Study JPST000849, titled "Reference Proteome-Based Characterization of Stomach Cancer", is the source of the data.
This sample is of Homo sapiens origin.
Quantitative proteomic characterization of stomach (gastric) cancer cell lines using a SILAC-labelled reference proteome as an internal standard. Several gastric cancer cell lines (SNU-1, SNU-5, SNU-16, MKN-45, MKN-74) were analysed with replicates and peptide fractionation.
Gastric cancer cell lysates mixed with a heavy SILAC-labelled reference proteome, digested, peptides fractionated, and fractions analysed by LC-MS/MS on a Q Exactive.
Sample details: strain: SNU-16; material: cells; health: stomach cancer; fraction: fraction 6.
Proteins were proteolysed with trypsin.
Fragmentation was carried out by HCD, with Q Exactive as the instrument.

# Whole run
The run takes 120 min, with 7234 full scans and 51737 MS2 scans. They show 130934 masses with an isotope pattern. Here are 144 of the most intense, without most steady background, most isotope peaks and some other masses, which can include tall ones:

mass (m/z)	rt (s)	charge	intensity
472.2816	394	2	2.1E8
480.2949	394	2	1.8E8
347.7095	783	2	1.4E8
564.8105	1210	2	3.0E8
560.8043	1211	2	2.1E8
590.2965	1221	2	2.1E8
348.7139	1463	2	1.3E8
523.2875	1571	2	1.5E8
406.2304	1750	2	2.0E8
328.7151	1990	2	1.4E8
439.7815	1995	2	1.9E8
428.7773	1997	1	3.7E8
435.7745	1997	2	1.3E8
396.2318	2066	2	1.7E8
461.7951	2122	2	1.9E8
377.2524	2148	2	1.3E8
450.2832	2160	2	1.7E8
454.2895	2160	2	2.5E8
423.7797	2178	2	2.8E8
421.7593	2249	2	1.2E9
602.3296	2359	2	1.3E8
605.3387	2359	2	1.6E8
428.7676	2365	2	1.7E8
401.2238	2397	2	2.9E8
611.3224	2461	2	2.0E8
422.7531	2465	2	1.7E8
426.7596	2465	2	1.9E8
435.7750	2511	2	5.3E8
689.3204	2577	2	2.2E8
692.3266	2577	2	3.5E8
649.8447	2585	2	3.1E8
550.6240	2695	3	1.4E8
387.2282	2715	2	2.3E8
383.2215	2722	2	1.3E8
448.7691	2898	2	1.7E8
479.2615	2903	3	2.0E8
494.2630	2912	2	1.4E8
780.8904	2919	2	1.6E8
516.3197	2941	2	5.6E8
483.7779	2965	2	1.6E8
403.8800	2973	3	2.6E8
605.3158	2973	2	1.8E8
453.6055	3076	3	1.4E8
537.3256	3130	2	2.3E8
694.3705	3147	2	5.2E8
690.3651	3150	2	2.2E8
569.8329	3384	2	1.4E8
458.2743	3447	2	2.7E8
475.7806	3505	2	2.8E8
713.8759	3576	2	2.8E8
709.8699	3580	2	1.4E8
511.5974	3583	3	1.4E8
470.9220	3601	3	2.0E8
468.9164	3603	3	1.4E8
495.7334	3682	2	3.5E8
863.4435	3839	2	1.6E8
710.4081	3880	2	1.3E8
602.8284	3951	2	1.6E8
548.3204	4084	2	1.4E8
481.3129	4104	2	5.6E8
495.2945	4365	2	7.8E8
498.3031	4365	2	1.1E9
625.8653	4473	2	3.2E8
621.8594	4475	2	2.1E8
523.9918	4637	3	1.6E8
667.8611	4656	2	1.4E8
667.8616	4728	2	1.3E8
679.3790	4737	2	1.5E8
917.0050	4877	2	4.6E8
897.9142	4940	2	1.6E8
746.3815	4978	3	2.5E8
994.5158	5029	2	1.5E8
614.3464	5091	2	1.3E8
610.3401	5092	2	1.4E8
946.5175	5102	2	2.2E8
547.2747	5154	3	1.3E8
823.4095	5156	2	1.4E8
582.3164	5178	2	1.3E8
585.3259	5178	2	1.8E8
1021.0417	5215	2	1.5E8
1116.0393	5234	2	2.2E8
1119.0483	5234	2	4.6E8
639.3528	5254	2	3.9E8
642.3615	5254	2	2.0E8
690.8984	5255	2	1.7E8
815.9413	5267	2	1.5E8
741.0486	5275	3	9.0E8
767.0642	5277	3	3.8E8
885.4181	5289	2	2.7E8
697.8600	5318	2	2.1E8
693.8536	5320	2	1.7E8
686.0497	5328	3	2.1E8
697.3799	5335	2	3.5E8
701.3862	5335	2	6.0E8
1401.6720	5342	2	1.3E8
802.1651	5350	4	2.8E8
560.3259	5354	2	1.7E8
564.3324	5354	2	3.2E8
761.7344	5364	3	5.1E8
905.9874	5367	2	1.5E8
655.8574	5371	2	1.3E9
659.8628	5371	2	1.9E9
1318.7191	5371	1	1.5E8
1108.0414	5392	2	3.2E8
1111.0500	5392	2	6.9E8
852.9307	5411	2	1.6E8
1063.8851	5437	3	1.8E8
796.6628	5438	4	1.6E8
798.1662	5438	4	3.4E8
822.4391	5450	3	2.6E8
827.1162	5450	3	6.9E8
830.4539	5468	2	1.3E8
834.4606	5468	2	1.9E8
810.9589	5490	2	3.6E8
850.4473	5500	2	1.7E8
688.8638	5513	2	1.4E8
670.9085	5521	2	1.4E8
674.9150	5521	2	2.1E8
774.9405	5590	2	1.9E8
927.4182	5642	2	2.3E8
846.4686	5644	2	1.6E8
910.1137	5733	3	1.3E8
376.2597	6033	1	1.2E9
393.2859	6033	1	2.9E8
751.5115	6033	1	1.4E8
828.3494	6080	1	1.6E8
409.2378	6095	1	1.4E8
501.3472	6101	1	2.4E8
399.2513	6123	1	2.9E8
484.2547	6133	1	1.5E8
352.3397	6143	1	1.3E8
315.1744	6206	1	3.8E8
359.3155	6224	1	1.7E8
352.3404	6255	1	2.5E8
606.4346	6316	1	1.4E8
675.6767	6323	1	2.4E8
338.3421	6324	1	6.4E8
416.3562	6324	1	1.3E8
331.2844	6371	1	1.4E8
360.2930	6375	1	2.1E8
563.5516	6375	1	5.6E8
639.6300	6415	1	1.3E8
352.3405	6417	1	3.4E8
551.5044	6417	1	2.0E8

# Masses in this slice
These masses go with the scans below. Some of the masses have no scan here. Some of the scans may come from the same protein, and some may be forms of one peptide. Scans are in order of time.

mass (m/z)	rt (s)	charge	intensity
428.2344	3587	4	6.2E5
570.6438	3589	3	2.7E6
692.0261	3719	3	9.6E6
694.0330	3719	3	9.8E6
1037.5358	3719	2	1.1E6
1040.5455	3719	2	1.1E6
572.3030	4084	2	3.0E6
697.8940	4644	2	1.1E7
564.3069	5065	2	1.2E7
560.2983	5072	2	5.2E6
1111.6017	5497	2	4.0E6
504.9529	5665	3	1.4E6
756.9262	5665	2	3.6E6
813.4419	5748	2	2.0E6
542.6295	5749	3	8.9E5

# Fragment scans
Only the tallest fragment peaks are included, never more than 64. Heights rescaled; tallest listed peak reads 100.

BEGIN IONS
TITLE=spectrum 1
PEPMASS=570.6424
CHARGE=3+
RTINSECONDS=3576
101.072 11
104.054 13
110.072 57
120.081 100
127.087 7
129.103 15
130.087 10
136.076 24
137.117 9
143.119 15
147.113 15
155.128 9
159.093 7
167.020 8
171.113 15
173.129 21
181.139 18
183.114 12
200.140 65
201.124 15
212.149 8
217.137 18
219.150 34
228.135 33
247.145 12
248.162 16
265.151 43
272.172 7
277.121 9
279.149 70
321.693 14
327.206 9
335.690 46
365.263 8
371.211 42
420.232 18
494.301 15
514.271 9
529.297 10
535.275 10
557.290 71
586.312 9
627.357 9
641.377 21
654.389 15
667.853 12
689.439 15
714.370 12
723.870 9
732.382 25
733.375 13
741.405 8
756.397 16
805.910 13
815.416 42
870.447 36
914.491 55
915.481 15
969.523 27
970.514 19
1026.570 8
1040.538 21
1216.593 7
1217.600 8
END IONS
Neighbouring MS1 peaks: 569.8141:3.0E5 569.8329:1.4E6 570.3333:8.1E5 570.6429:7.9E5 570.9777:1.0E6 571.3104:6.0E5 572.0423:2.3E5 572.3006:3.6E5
Assignment: R[Label:13C(6)]GEAHLAVNDFELAR[Label:13C(6)]
P(correct): 0.99
Also possible: none
Source protein: Peptidyl-prolyl cis-trans isomerase FKBP4 (FKBP4, Q02790)
Fragment assignments:
  120.081 F immonium
  557.290 b5
  279.149 b5(2+)
  110.072 H immonium
  335.690 b6(2+)
  371.211 b7(2+)
  870.447 y7
  969.523 y8
  641.377 y5
  1040.538 y9
  181.139 y1
  420.232 b4
  756.397 y6
  494.301 y4
  171.113 internal-AV
  143.119 internal-AV-CO
  529.297 a5
  535.275 b10(2+)
  277.121 internal-FE
  1217.600 b11 M+1
  365.263 y3
  741.405 b7
  1216.593 b11

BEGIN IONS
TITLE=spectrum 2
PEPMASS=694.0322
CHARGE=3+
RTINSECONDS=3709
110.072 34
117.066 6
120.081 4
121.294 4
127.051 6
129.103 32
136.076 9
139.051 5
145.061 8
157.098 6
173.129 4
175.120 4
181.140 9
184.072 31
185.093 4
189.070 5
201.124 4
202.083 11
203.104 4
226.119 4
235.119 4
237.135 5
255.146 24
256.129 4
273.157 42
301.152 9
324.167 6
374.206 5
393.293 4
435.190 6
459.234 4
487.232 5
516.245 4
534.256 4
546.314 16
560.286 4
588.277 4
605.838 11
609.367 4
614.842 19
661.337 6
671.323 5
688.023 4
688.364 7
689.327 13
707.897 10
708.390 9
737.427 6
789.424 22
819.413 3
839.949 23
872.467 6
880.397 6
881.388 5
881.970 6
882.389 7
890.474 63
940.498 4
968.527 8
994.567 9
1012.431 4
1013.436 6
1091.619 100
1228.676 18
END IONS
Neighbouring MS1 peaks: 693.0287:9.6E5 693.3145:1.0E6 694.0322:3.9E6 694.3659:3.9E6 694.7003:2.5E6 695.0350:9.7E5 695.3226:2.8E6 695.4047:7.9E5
Assignment: GSGVTTYSVHPGTVQSELVR[Label:13C(6)]
P(correct): 0.99
Also possible: none
Source protein: Retinol dehydrogenase 11 (RDH11, Q8TC12)
Fragment assignments:
  1091.619 y10
  890.474 y16(2+)
  273.157 a4
  110.072 H immonium
  129.103 internal-GV-CO
  184.072 b3-H2O
  839.949 y15(2+)
  789.424 y14(2+)
  614.842 y11(2+)
  1228.676 y11
  546.314 y10(2+)
  605.838 y11-H2O(2+)
  202.083 b3
  707.897 y13(2+)
  301.152 b4
  136.076 Y immonium
  181.140 y1
  994.567 y9
  145.061 b2
  968.527 y18(2+)
  688.364 precursor-NH3(3+)
  157.098 internal-GV
  127.051 b2-H2O
  737.427 y6
  324.167 internal-SVH
  117.066 a2
  487.232 internal-YSVH
  237.135 internal-VH
  185.093 internal-TT-H2O
  203.104 internal-TT
  609.367 y5
  201.124 internal-VT
  173.129 internal-VT-CO
  393.293 y3
  256.129 internal-PGT
  235.119 internal-HP
  688.023 precursor-H2O(3+)

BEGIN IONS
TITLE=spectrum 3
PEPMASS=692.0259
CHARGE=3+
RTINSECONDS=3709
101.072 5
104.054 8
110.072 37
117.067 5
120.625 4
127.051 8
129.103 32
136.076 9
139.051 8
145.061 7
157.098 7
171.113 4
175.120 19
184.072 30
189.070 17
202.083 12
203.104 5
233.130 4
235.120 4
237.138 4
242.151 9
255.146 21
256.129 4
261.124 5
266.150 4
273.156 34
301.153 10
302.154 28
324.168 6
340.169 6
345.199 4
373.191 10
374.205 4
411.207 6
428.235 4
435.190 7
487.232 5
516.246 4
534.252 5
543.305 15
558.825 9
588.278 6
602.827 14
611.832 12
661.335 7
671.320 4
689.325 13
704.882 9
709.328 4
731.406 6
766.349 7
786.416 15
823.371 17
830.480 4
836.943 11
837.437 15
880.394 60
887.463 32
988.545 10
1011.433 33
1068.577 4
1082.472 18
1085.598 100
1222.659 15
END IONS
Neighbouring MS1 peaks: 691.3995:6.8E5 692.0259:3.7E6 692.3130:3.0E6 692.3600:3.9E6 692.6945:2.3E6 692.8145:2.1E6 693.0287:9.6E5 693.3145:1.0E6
Against scan 2, the neutral mass is about 6.02 Da lighter. The peaks in common include scan 2's b2, b3 and b4. Moved by the same mass, divided by the ion's charge: scan 2's y1 to 175.120, y6 to 731.406, y9 to 988.545, y10 to 1085.598, y10(2+) to 543.305.
Assignment: GSGVTTYSVHPGTVQSELVR
P(correct): 0.99
Also possible: none
Source protein: Retinol dehydrogenase 11 (RDH11, Q8TC12)
Fragment assignments:
  1085.598 y10
  110.072 H immonium
  273.156 a4
  887.463 y16(2+)
  129.103 internal-GV-CO
  184.072 b3-H2O
  175.120 y1
  543.305 y10(2+)
  1222.659 y11
  786.416 y14(2+)
  837.437 y15(2+) M+1
  602.827 y11-H2O(2+)
  202.083 b3
  611.832 y11(2+)
  836.943 y15(2+)
  988.545 y9
  301.153 b4
  704.882 y13(2+)
  136.076 Y immonium
  127.051 b2-H2O
  145.061 b2
  157.098 internal-GV
  324.168 internal-SVH
  731.406 y6
  117.067 a2
  487.232 internal-YSVH
  203.104 internal-TT
  101.072 Q immonium
  830.480 y7
  235.120 internal-HP
  1068.577 y10-NH3
  256.129 internal-PGT

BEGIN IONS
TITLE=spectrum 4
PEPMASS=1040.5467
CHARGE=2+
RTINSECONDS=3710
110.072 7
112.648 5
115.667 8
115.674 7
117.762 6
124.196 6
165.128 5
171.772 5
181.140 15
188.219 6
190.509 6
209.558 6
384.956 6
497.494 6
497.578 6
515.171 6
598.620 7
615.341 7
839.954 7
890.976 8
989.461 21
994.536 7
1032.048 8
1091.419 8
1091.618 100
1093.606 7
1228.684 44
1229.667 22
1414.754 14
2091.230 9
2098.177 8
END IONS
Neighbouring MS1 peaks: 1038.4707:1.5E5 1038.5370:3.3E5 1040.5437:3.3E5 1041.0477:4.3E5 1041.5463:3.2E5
The same neutral mass as scan 2, at another charge and at about the same time. Recurring here: that scan's y1, y10, y11 and y15(2+).
Assignment: GSGVTTYSVHPGTVQSELVR[Label:13C(6)]
P(correct): 0.90
Also possible: none
Source protein: Retinol dehydrogenase 11 (RDH11, Q8TC12)
Fragment assignments:
  1091.618 y10
  1228.684 y11
  989.461 b10
  181.140 y1
  1414.754 y13
  1032.048 precursor-NH3(2+)
  110.072 H immonium
  839.954 y15(2+)

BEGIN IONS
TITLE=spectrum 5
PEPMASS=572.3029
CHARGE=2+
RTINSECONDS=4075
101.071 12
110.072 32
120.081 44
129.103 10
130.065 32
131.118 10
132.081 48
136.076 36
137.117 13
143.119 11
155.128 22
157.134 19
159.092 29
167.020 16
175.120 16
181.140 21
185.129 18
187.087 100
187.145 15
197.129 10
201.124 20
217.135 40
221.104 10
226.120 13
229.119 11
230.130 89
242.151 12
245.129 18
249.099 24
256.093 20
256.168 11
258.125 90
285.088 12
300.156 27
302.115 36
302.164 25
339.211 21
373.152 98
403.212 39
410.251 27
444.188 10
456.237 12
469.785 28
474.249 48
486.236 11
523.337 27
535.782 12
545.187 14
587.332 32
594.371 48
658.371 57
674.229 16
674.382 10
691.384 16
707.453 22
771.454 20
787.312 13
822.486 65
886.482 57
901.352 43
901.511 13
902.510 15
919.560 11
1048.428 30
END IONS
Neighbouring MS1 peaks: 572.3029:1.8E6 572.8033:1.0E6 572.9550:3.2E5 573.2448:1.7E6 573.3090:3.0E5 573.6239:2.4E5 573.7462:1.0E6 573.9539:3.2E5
Assignment: AWDIAIATM[Oxidation]K[Label:13C(6)15N(2)]
P(correct): 0.99
Also possible: none
Source protein: Peptidyl-prolyl cis-trans isomerase FKBP4 (FKBP4, Q02790)
Fragment assignments:
  373.152 b3
  258.125 b2
  230.130 a2
  822.486 y8-CH4SO
  658.371 y6
  886.482 y8
  594.371 y6-CH4SO
  474.249 y4
  403.212 y3
  587.332 y5
  159.092 W immonium
  410.251 y4-CH4SO
  300.156 internal-DIA
  523.337 y5-CH4SO
  302.164 y2
  707.453 y7-CH4SO
  155.128 y1
  339.211 y3-CH4SO
  771.454 y7
  137.117 y1-H2O
  456.237 y4-H2O
  256.168 internal-AIA
  486.236 b4

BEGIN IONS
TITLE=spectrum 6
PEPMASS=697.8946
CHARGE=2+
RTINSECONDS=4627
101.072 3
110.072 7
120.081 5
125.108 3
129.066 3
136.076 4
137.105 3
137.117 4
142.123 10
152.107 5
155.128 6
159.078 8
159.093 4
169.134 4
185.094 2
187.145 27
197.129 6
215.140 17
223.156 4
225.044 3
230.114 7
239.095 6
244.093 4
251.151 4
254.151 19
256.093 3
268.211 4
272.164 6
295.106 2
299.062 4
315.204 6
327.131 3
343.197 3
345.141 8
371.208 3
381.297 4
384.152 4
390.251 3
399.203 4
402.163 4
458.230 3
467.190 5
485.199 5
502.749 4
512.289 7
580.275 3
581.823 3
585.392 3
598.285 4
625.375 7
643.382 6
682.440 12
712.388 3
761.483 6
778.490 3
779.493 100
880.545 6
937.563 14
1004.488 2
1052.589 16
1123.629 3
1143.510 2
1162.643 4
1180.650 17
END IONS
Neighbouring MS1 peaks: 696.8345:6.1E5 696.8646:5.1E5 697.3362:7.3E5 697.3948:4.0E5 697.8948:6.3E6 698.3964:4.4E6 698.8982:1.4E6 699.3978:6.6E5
Assignment: LTGADGTPPGFLLK[Label:13C(6)15N(2)]
P(correct): 0.99
Also possible: none
Source protein: Mitochondrial 2-oxoglutarate/malate carrier protein (SLC25A11, Q02978)
Fragment assignments:
  779.493 y7
  187.145 a2
  254.151 b3-H2O
  1180.650 y12
  215.140 b2
  1052.589 y10
  937.563 y9
  682.440 y6
  345.141 internal-TGAD
  159.078 internal-TG
  230.114 internal-TGA
  512.289 internal-PPGFL
  625.375 internal-PPGFLL
  155.128 y1
  272.164 b3
  880.545 y8
  197.129 b2-H2O
  315.204 a4
  120.081 F immonium
  268.211 y2
  137.117 y1-H2O
  381.297 y3
  399.203 internal-PPGF
  598.285 b7-H2O
  1162.643 y12-H2O
  244.093 internal-GAD
  390.251 y7(2+)
  129.066 internal-GA
  1123.629 y11
  101.072 internal-GA-CO
  343.197 b4
  581.823 y12-H2O(2+)
  585.392 y5
  458.230 b5

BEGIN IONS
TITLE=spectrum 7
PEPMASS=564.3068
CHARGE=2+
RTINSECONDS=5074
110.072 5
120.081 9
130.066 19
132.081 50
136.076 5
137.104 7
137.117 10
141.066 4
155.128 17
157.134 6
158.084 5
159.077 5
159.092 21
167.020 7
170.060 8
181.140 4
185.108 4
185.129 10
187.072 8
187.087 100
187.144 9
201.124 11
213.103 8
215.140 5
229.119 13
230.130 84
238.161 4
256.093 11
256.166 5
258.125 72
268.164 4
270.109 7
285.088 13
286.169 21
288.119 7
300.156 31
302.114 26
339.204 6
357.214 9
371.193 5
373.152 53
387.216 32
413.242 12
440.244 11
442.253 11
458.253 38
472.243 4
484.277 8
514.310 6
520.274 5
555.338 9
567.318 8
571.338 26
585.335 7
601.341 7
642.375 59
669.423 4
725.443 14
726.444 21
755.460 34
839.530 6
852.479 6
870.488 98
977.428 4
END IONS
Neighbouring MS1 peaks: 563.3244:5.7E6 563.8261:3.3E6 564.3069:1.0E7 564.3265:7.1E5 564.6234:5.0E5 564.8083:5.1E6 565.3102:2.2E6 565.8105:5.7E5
Relative to scan 5, the neutral mass is about 15.99 Da lighter. The peaks in common include that scan's b2, b3 and y1. Moved by the same mass: scan 5's y2 to 286.169, y3 to 387.216, y4 to 458.253, y5 to 571.338, y6 to 642.375.
Assignment: AWDIAIATMK[Label:13C(6)15N(2)]
P(correct): 0.99
Also possible: none
Source protein: Peptidyl-prolyl cis-trans isomerase FKBP4 (FKBP4, Q02790)
Fragment assignments:
  870.488 y8
  230.130 a2
  258.125 b2
  642.375 y6
  373.152 b3
  458.253 y4
  755.460 y7
  387.216 y3
  300.156 internal-DIA
  571.338 y5
  302.114 internal-WD
  286.169 y2
  159.092 W immonium
  155.128 y1
  229.119 internal-DI
  413.242 internal-DIAI
  201.124 internal-DI-CO
  440.244 y4-H2O
  137.117 y1-H2O
  185.129 internal-IA
  357.214 internal-AIAT
  852.479 y8-H2O
  157.134 internal-IA-CO
  520.274 y9-NH3(2+)
  256.166 internal-AIA

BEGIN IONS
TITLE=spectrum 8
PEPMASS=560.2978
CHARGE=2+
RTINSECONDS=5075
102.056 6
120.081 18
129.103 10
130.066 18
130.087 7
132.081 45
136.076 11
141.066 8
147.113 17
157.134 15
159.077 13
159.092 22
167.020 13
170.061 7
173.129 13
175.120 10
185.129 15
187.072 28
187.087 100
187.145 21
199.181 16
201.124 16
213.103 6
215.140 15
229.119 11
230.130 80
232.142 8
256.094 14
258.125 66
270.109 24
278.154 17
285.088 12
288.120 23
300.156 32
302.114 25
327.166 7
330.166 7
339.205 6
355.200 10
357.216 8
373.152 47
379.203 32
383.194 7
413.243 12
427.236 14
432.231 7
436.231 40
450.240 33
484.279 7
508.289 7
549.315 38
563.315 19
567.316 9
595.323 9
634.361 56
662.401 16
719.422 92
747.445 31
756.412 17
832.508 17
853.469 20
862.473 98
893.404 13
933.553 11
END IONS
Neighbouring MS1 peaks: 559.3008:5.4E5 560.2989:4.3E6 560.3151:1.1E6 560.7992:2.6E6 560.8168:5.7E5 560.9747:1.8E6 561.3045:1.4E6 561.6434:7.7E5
Relative to scan 7, this peptide measures about 8.02 Da lighter. The peaks in common include that scan's b2 and b3. Shifted by that mass: scan 7's y1 to 147.113, y2 to 278.154, y3 to 379.203, y4 to 450.240, y6 to 634.361.
Assignment: AWDIAIATMK
P(correct): 0.99
Also possible: none
Source protein: Peptidyl-prolyl cis-trans isomerase FKBP4 (FKBP4, Q02790)
Fragment assignments:
  862.473 y8
  230.130 a2
  258.125 b2
  634.361 y6
  373.152 b3
  450.240 y4
  300.156 internal-DIA
  379.203 y3
  747.445 y7
  159.092 W immonium
  147.113 y1
  278.154 y2
  413.243 internal-DIAI
  129.103 y1-H2O
  357.216 internal-AIAT
  432.231 y4-H2O
  130.087 y1-NH3

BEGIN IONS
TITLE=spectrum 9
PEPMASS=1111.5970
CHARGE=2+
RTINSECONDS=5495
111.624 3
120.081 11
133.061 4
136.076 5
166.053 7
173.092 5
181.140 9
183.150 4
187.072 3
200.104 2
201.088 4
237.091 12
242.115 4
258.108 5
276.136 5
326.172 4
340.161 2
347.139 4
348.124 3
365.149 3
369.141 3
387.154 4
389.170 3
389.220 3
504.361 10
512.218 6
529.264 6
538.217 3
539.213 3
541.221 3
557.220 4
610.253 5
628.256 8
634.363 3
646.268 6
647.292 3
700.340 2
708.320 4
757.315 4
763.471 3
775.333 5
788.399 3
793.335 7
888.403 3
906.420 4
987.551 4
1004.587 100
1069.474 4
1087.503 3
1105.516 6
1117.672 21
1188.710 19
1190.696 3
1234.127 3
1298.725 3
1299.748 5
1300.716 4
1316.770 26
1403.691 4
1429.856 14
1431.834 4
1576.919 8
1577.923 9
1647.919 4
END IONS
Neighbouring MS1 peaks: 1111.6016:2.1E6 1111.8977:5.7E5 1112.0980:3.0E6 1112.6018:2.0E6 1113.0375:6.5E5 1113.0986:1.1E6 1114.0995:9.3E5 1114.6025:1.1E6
Assignment: STAEGEAFIQALPGSGTTPLLR[Label:13C(6)]
P(correct): 0.90
Also possible: none
Source protein: Periplakin (PPL, O60437)
Fragment assignments:
  1004.587 y10
  1316.770 y13
  1117.672 y11
  1188.710 y12
  1429.856 y14
  120.081 F immonium
  504.361 y4
  1577.923 y15 M+1
  181.140 y1
  628.256 b7-H2O
  1576.919 y15
  793.335 b8
  1105.516 b11
  646.268 b7
  775.333 b8-H2O
  258.108 internal-AEG
  173.092 internal-TA
  1299.748 y13-NH3
  242.115 b3-H2O
  387.154 internal-AEGE
  557.220 b6-H2O
  201.088 internal-AE
  906.420 b9
  987.551 y10-NH3
  763.471 y7
  888.403 b9-H2O
  187.072 internal-EG
  389.170 b4
  1087.503 b11-H2O
  389.220 internal-FIQ
  200.104 internal-QA

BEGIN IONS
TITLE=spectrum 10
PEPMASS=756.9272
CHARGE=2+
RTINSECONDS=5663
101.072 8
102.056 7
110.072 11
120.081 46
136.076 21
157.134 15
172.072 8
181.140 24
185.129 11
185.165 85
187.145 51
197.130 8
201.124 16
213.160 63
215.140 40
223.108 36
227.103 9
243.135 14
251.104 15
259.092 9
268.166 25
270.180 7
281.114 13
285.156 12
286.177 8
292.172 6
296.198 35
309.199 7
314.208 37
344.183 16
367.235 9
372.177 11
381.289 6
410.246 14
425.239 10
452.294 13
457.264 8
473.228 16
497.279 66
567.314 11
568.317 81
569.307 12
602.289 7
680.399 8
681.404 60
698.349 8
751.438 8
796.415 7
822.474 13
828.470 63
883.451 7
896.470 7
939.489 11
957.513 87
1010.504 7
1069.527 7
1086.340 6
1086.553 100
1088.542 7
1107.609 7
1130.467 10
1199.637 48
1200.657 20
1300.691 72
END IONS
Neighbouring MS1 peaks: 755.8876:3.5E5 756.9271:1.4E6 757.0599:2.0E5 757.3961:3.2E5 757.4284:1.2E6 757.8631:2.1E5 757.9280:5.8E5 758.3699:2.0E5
Assignment: LVTLEEFLASTQR[Label:13C(6)]
P(correct): 0.99
Also possible: none
Source protein: Nucleobindin-1 (NUCB1, Q02818)
Fragment assignments:
  1086.553 y9
  957.513 y8
  185.165 a2
  568.317 y5
  1300.691 y11
  497.279 y4
  828.470 y7
  213.160 b2
  681.404 y6
  187.145 internal-TL-CO
  1199.637 y10
  120.081 F immonium
  215.140 internal-TL
  314.208 b3
  296.198 b3-H2O
  181.140 y1
  344.183 internal-TLE
  473.228 internal-TLEE
  201.124 internal-VT
  157.134 internal-LA-CO
  410.246 y3
  243.135 internal-LE
  372.177 internal-LEE
  185.129 internal-LA
  259.092 internal-EE
  197.130 internal-TL-H2O
  101.072 Q immonium
  309.199 y2
  1069.527 y9-NH3
  102.056 E immonium
  292.172 y2-NH3

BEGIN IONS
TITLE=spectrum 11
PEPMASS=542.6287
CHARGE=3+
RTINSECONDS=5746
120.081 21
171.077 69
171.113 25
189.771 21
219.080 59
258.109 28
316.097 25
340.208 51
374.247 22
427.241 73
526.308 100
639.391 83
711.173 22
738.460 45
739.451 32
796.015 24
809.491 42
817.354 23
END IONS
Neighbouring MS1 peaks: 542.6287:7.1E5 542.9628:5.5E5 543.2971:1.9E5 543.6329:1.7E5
Assignment: DMSIQELAVLVSGQK[Label:13C(6)15N(2)]
P(correct): 0.90
Also possible: none
Source protein: Periplakin (PPL, O60437)
Fragment assignments:
  526.308 y5
  639.391 y6
  427.241 y4
  219.080 a2
  340.208 y3
  738.460 y7
  809.491 y8
  258.109 internal-QE
  171.113 internal-AV
  316.097 b3-H2O

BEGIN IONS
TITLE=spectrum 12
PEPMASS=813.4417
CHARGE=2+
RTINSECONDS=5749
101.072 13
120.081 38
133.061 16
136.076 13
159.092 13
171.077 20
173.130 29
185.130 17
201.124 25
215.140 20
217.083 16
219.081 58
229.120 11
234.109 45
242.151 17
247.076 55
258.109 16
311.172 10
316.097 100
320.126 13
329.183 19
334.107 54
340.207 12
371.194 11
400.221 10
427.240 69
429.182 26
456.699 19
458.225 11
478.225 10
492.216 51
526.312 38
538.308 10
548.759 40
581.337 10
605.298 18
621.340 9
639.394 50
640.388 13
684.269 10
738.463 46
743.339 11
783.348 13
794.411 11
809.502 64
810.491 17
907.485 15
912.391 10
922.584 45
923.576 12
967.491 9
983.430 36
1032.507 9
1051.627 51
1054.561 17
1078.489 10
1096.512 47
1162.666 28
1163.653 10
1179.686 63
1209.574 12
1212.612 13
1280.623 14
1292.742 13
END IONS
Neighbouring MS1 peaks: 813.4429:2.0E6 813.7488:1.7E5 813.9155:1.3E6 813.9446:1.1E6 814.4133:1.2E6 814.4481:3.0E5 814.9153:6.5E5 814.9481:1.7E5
Same neutral mass as scan 11, at another charge and at about the same time. Shared peaks include scan 11's y3, y4, y5, y6, y7 and y8.
Assignment: DMSIQELAVLVSGQK[Label:13C(6)15N(2)]
P(correct): 0.99
Also possible: none
Source protein: Periplakin (PPL, O60437)
Fragment assignments:
  316.097 b3-H2O
  427.240 y4
  809.502 y8
  1179.686 y11
  219.081 a2
  247.076 b2
  334.107 b3
  1051.627 y10
  639.394 y6
  738.463 y7
  922.584 y9
  526.312 y5
  173.130 internal-SI-CO
  1162.666 y11-NH3
  429.182 b4-H2O
  201.124 internal-SI
  329.183 internal-SIQ
  242.151 internal-IQ
  185.130 internal-LA
  258.109 internal-QE
  101.072 Q immonium
  340.207 y3
  458.225 internal-SIQE
  371.194 internal-IQE
  311.172 internal-SIQ-H2O
  581.337 y11-H2O(2+)

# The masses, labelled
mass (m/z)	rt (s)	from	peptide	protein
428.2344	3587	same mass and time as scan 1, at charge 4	R[Label:13C(6)]GEAHLAVNDFELAR[Label:13C(6)]	FKBP4
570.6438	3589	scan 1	R[Label:13C(6)]GEAHLAVNDFELAR[Label:13C(6)]	FKBP4
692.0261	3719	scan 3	GSGVTTYSVHPGTVQSELVR	RDH11
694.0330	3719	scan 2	GSGVTTYSVHPGTVQSELVR[Label:13C(6)]	RDH11
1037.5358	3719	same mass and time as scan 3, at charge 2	GSGVTTYSVHPGTVQSELVR	RDH11
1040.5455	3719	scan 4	GSGVTTYSVHPGTVQSELVR[Label:13C(6)]	RDH11
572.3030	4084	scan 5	AWDIAIATM[Oxidation]K[Label:13C(6)15N(2)]	FKBP4
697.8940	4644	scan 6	LTGADGTPPGFLLK[Label:13C(6)15N(2)]	SLC25A11
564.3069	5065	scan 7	AWDIAIATMK[Label:13C(6)15N(2)]	FKBP4
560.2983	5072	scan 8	AWDIAIATMK	FKBP4
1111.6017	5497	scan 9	STAEGEAFIQALPGSGTTPLLR[Label:13C(6)]	PPL
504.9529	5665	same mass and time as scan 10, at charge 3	LVTLEEFLASTQR[Label:13C(6)]	NUCB1
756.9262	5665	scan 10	LVTLEEFLASTQR[Label:13C(6)]	NUCB1
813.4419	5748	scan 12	DMSIQELAVLVSGQK[Label:13C(6)15N(2)]	PPL
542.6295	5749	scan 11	DMSIQELAVLVSGQK[Label:13C(6)15N(2)]	PPL

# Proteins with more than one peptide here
- Scans 1, 5, 7 and 8: 2 peptides of Peptidyl-prolyl cis-trans isomerase FKBP4 (FKBP4, Q02790). These scans cover residues 89-98 and 359-373 of its 459 residues.
- Scans 9, 11 and 12: 2 peptides of Periplakin (PPL, O60437). These scans cover residues 566-587 and 1742-1756 of its 1756 residues.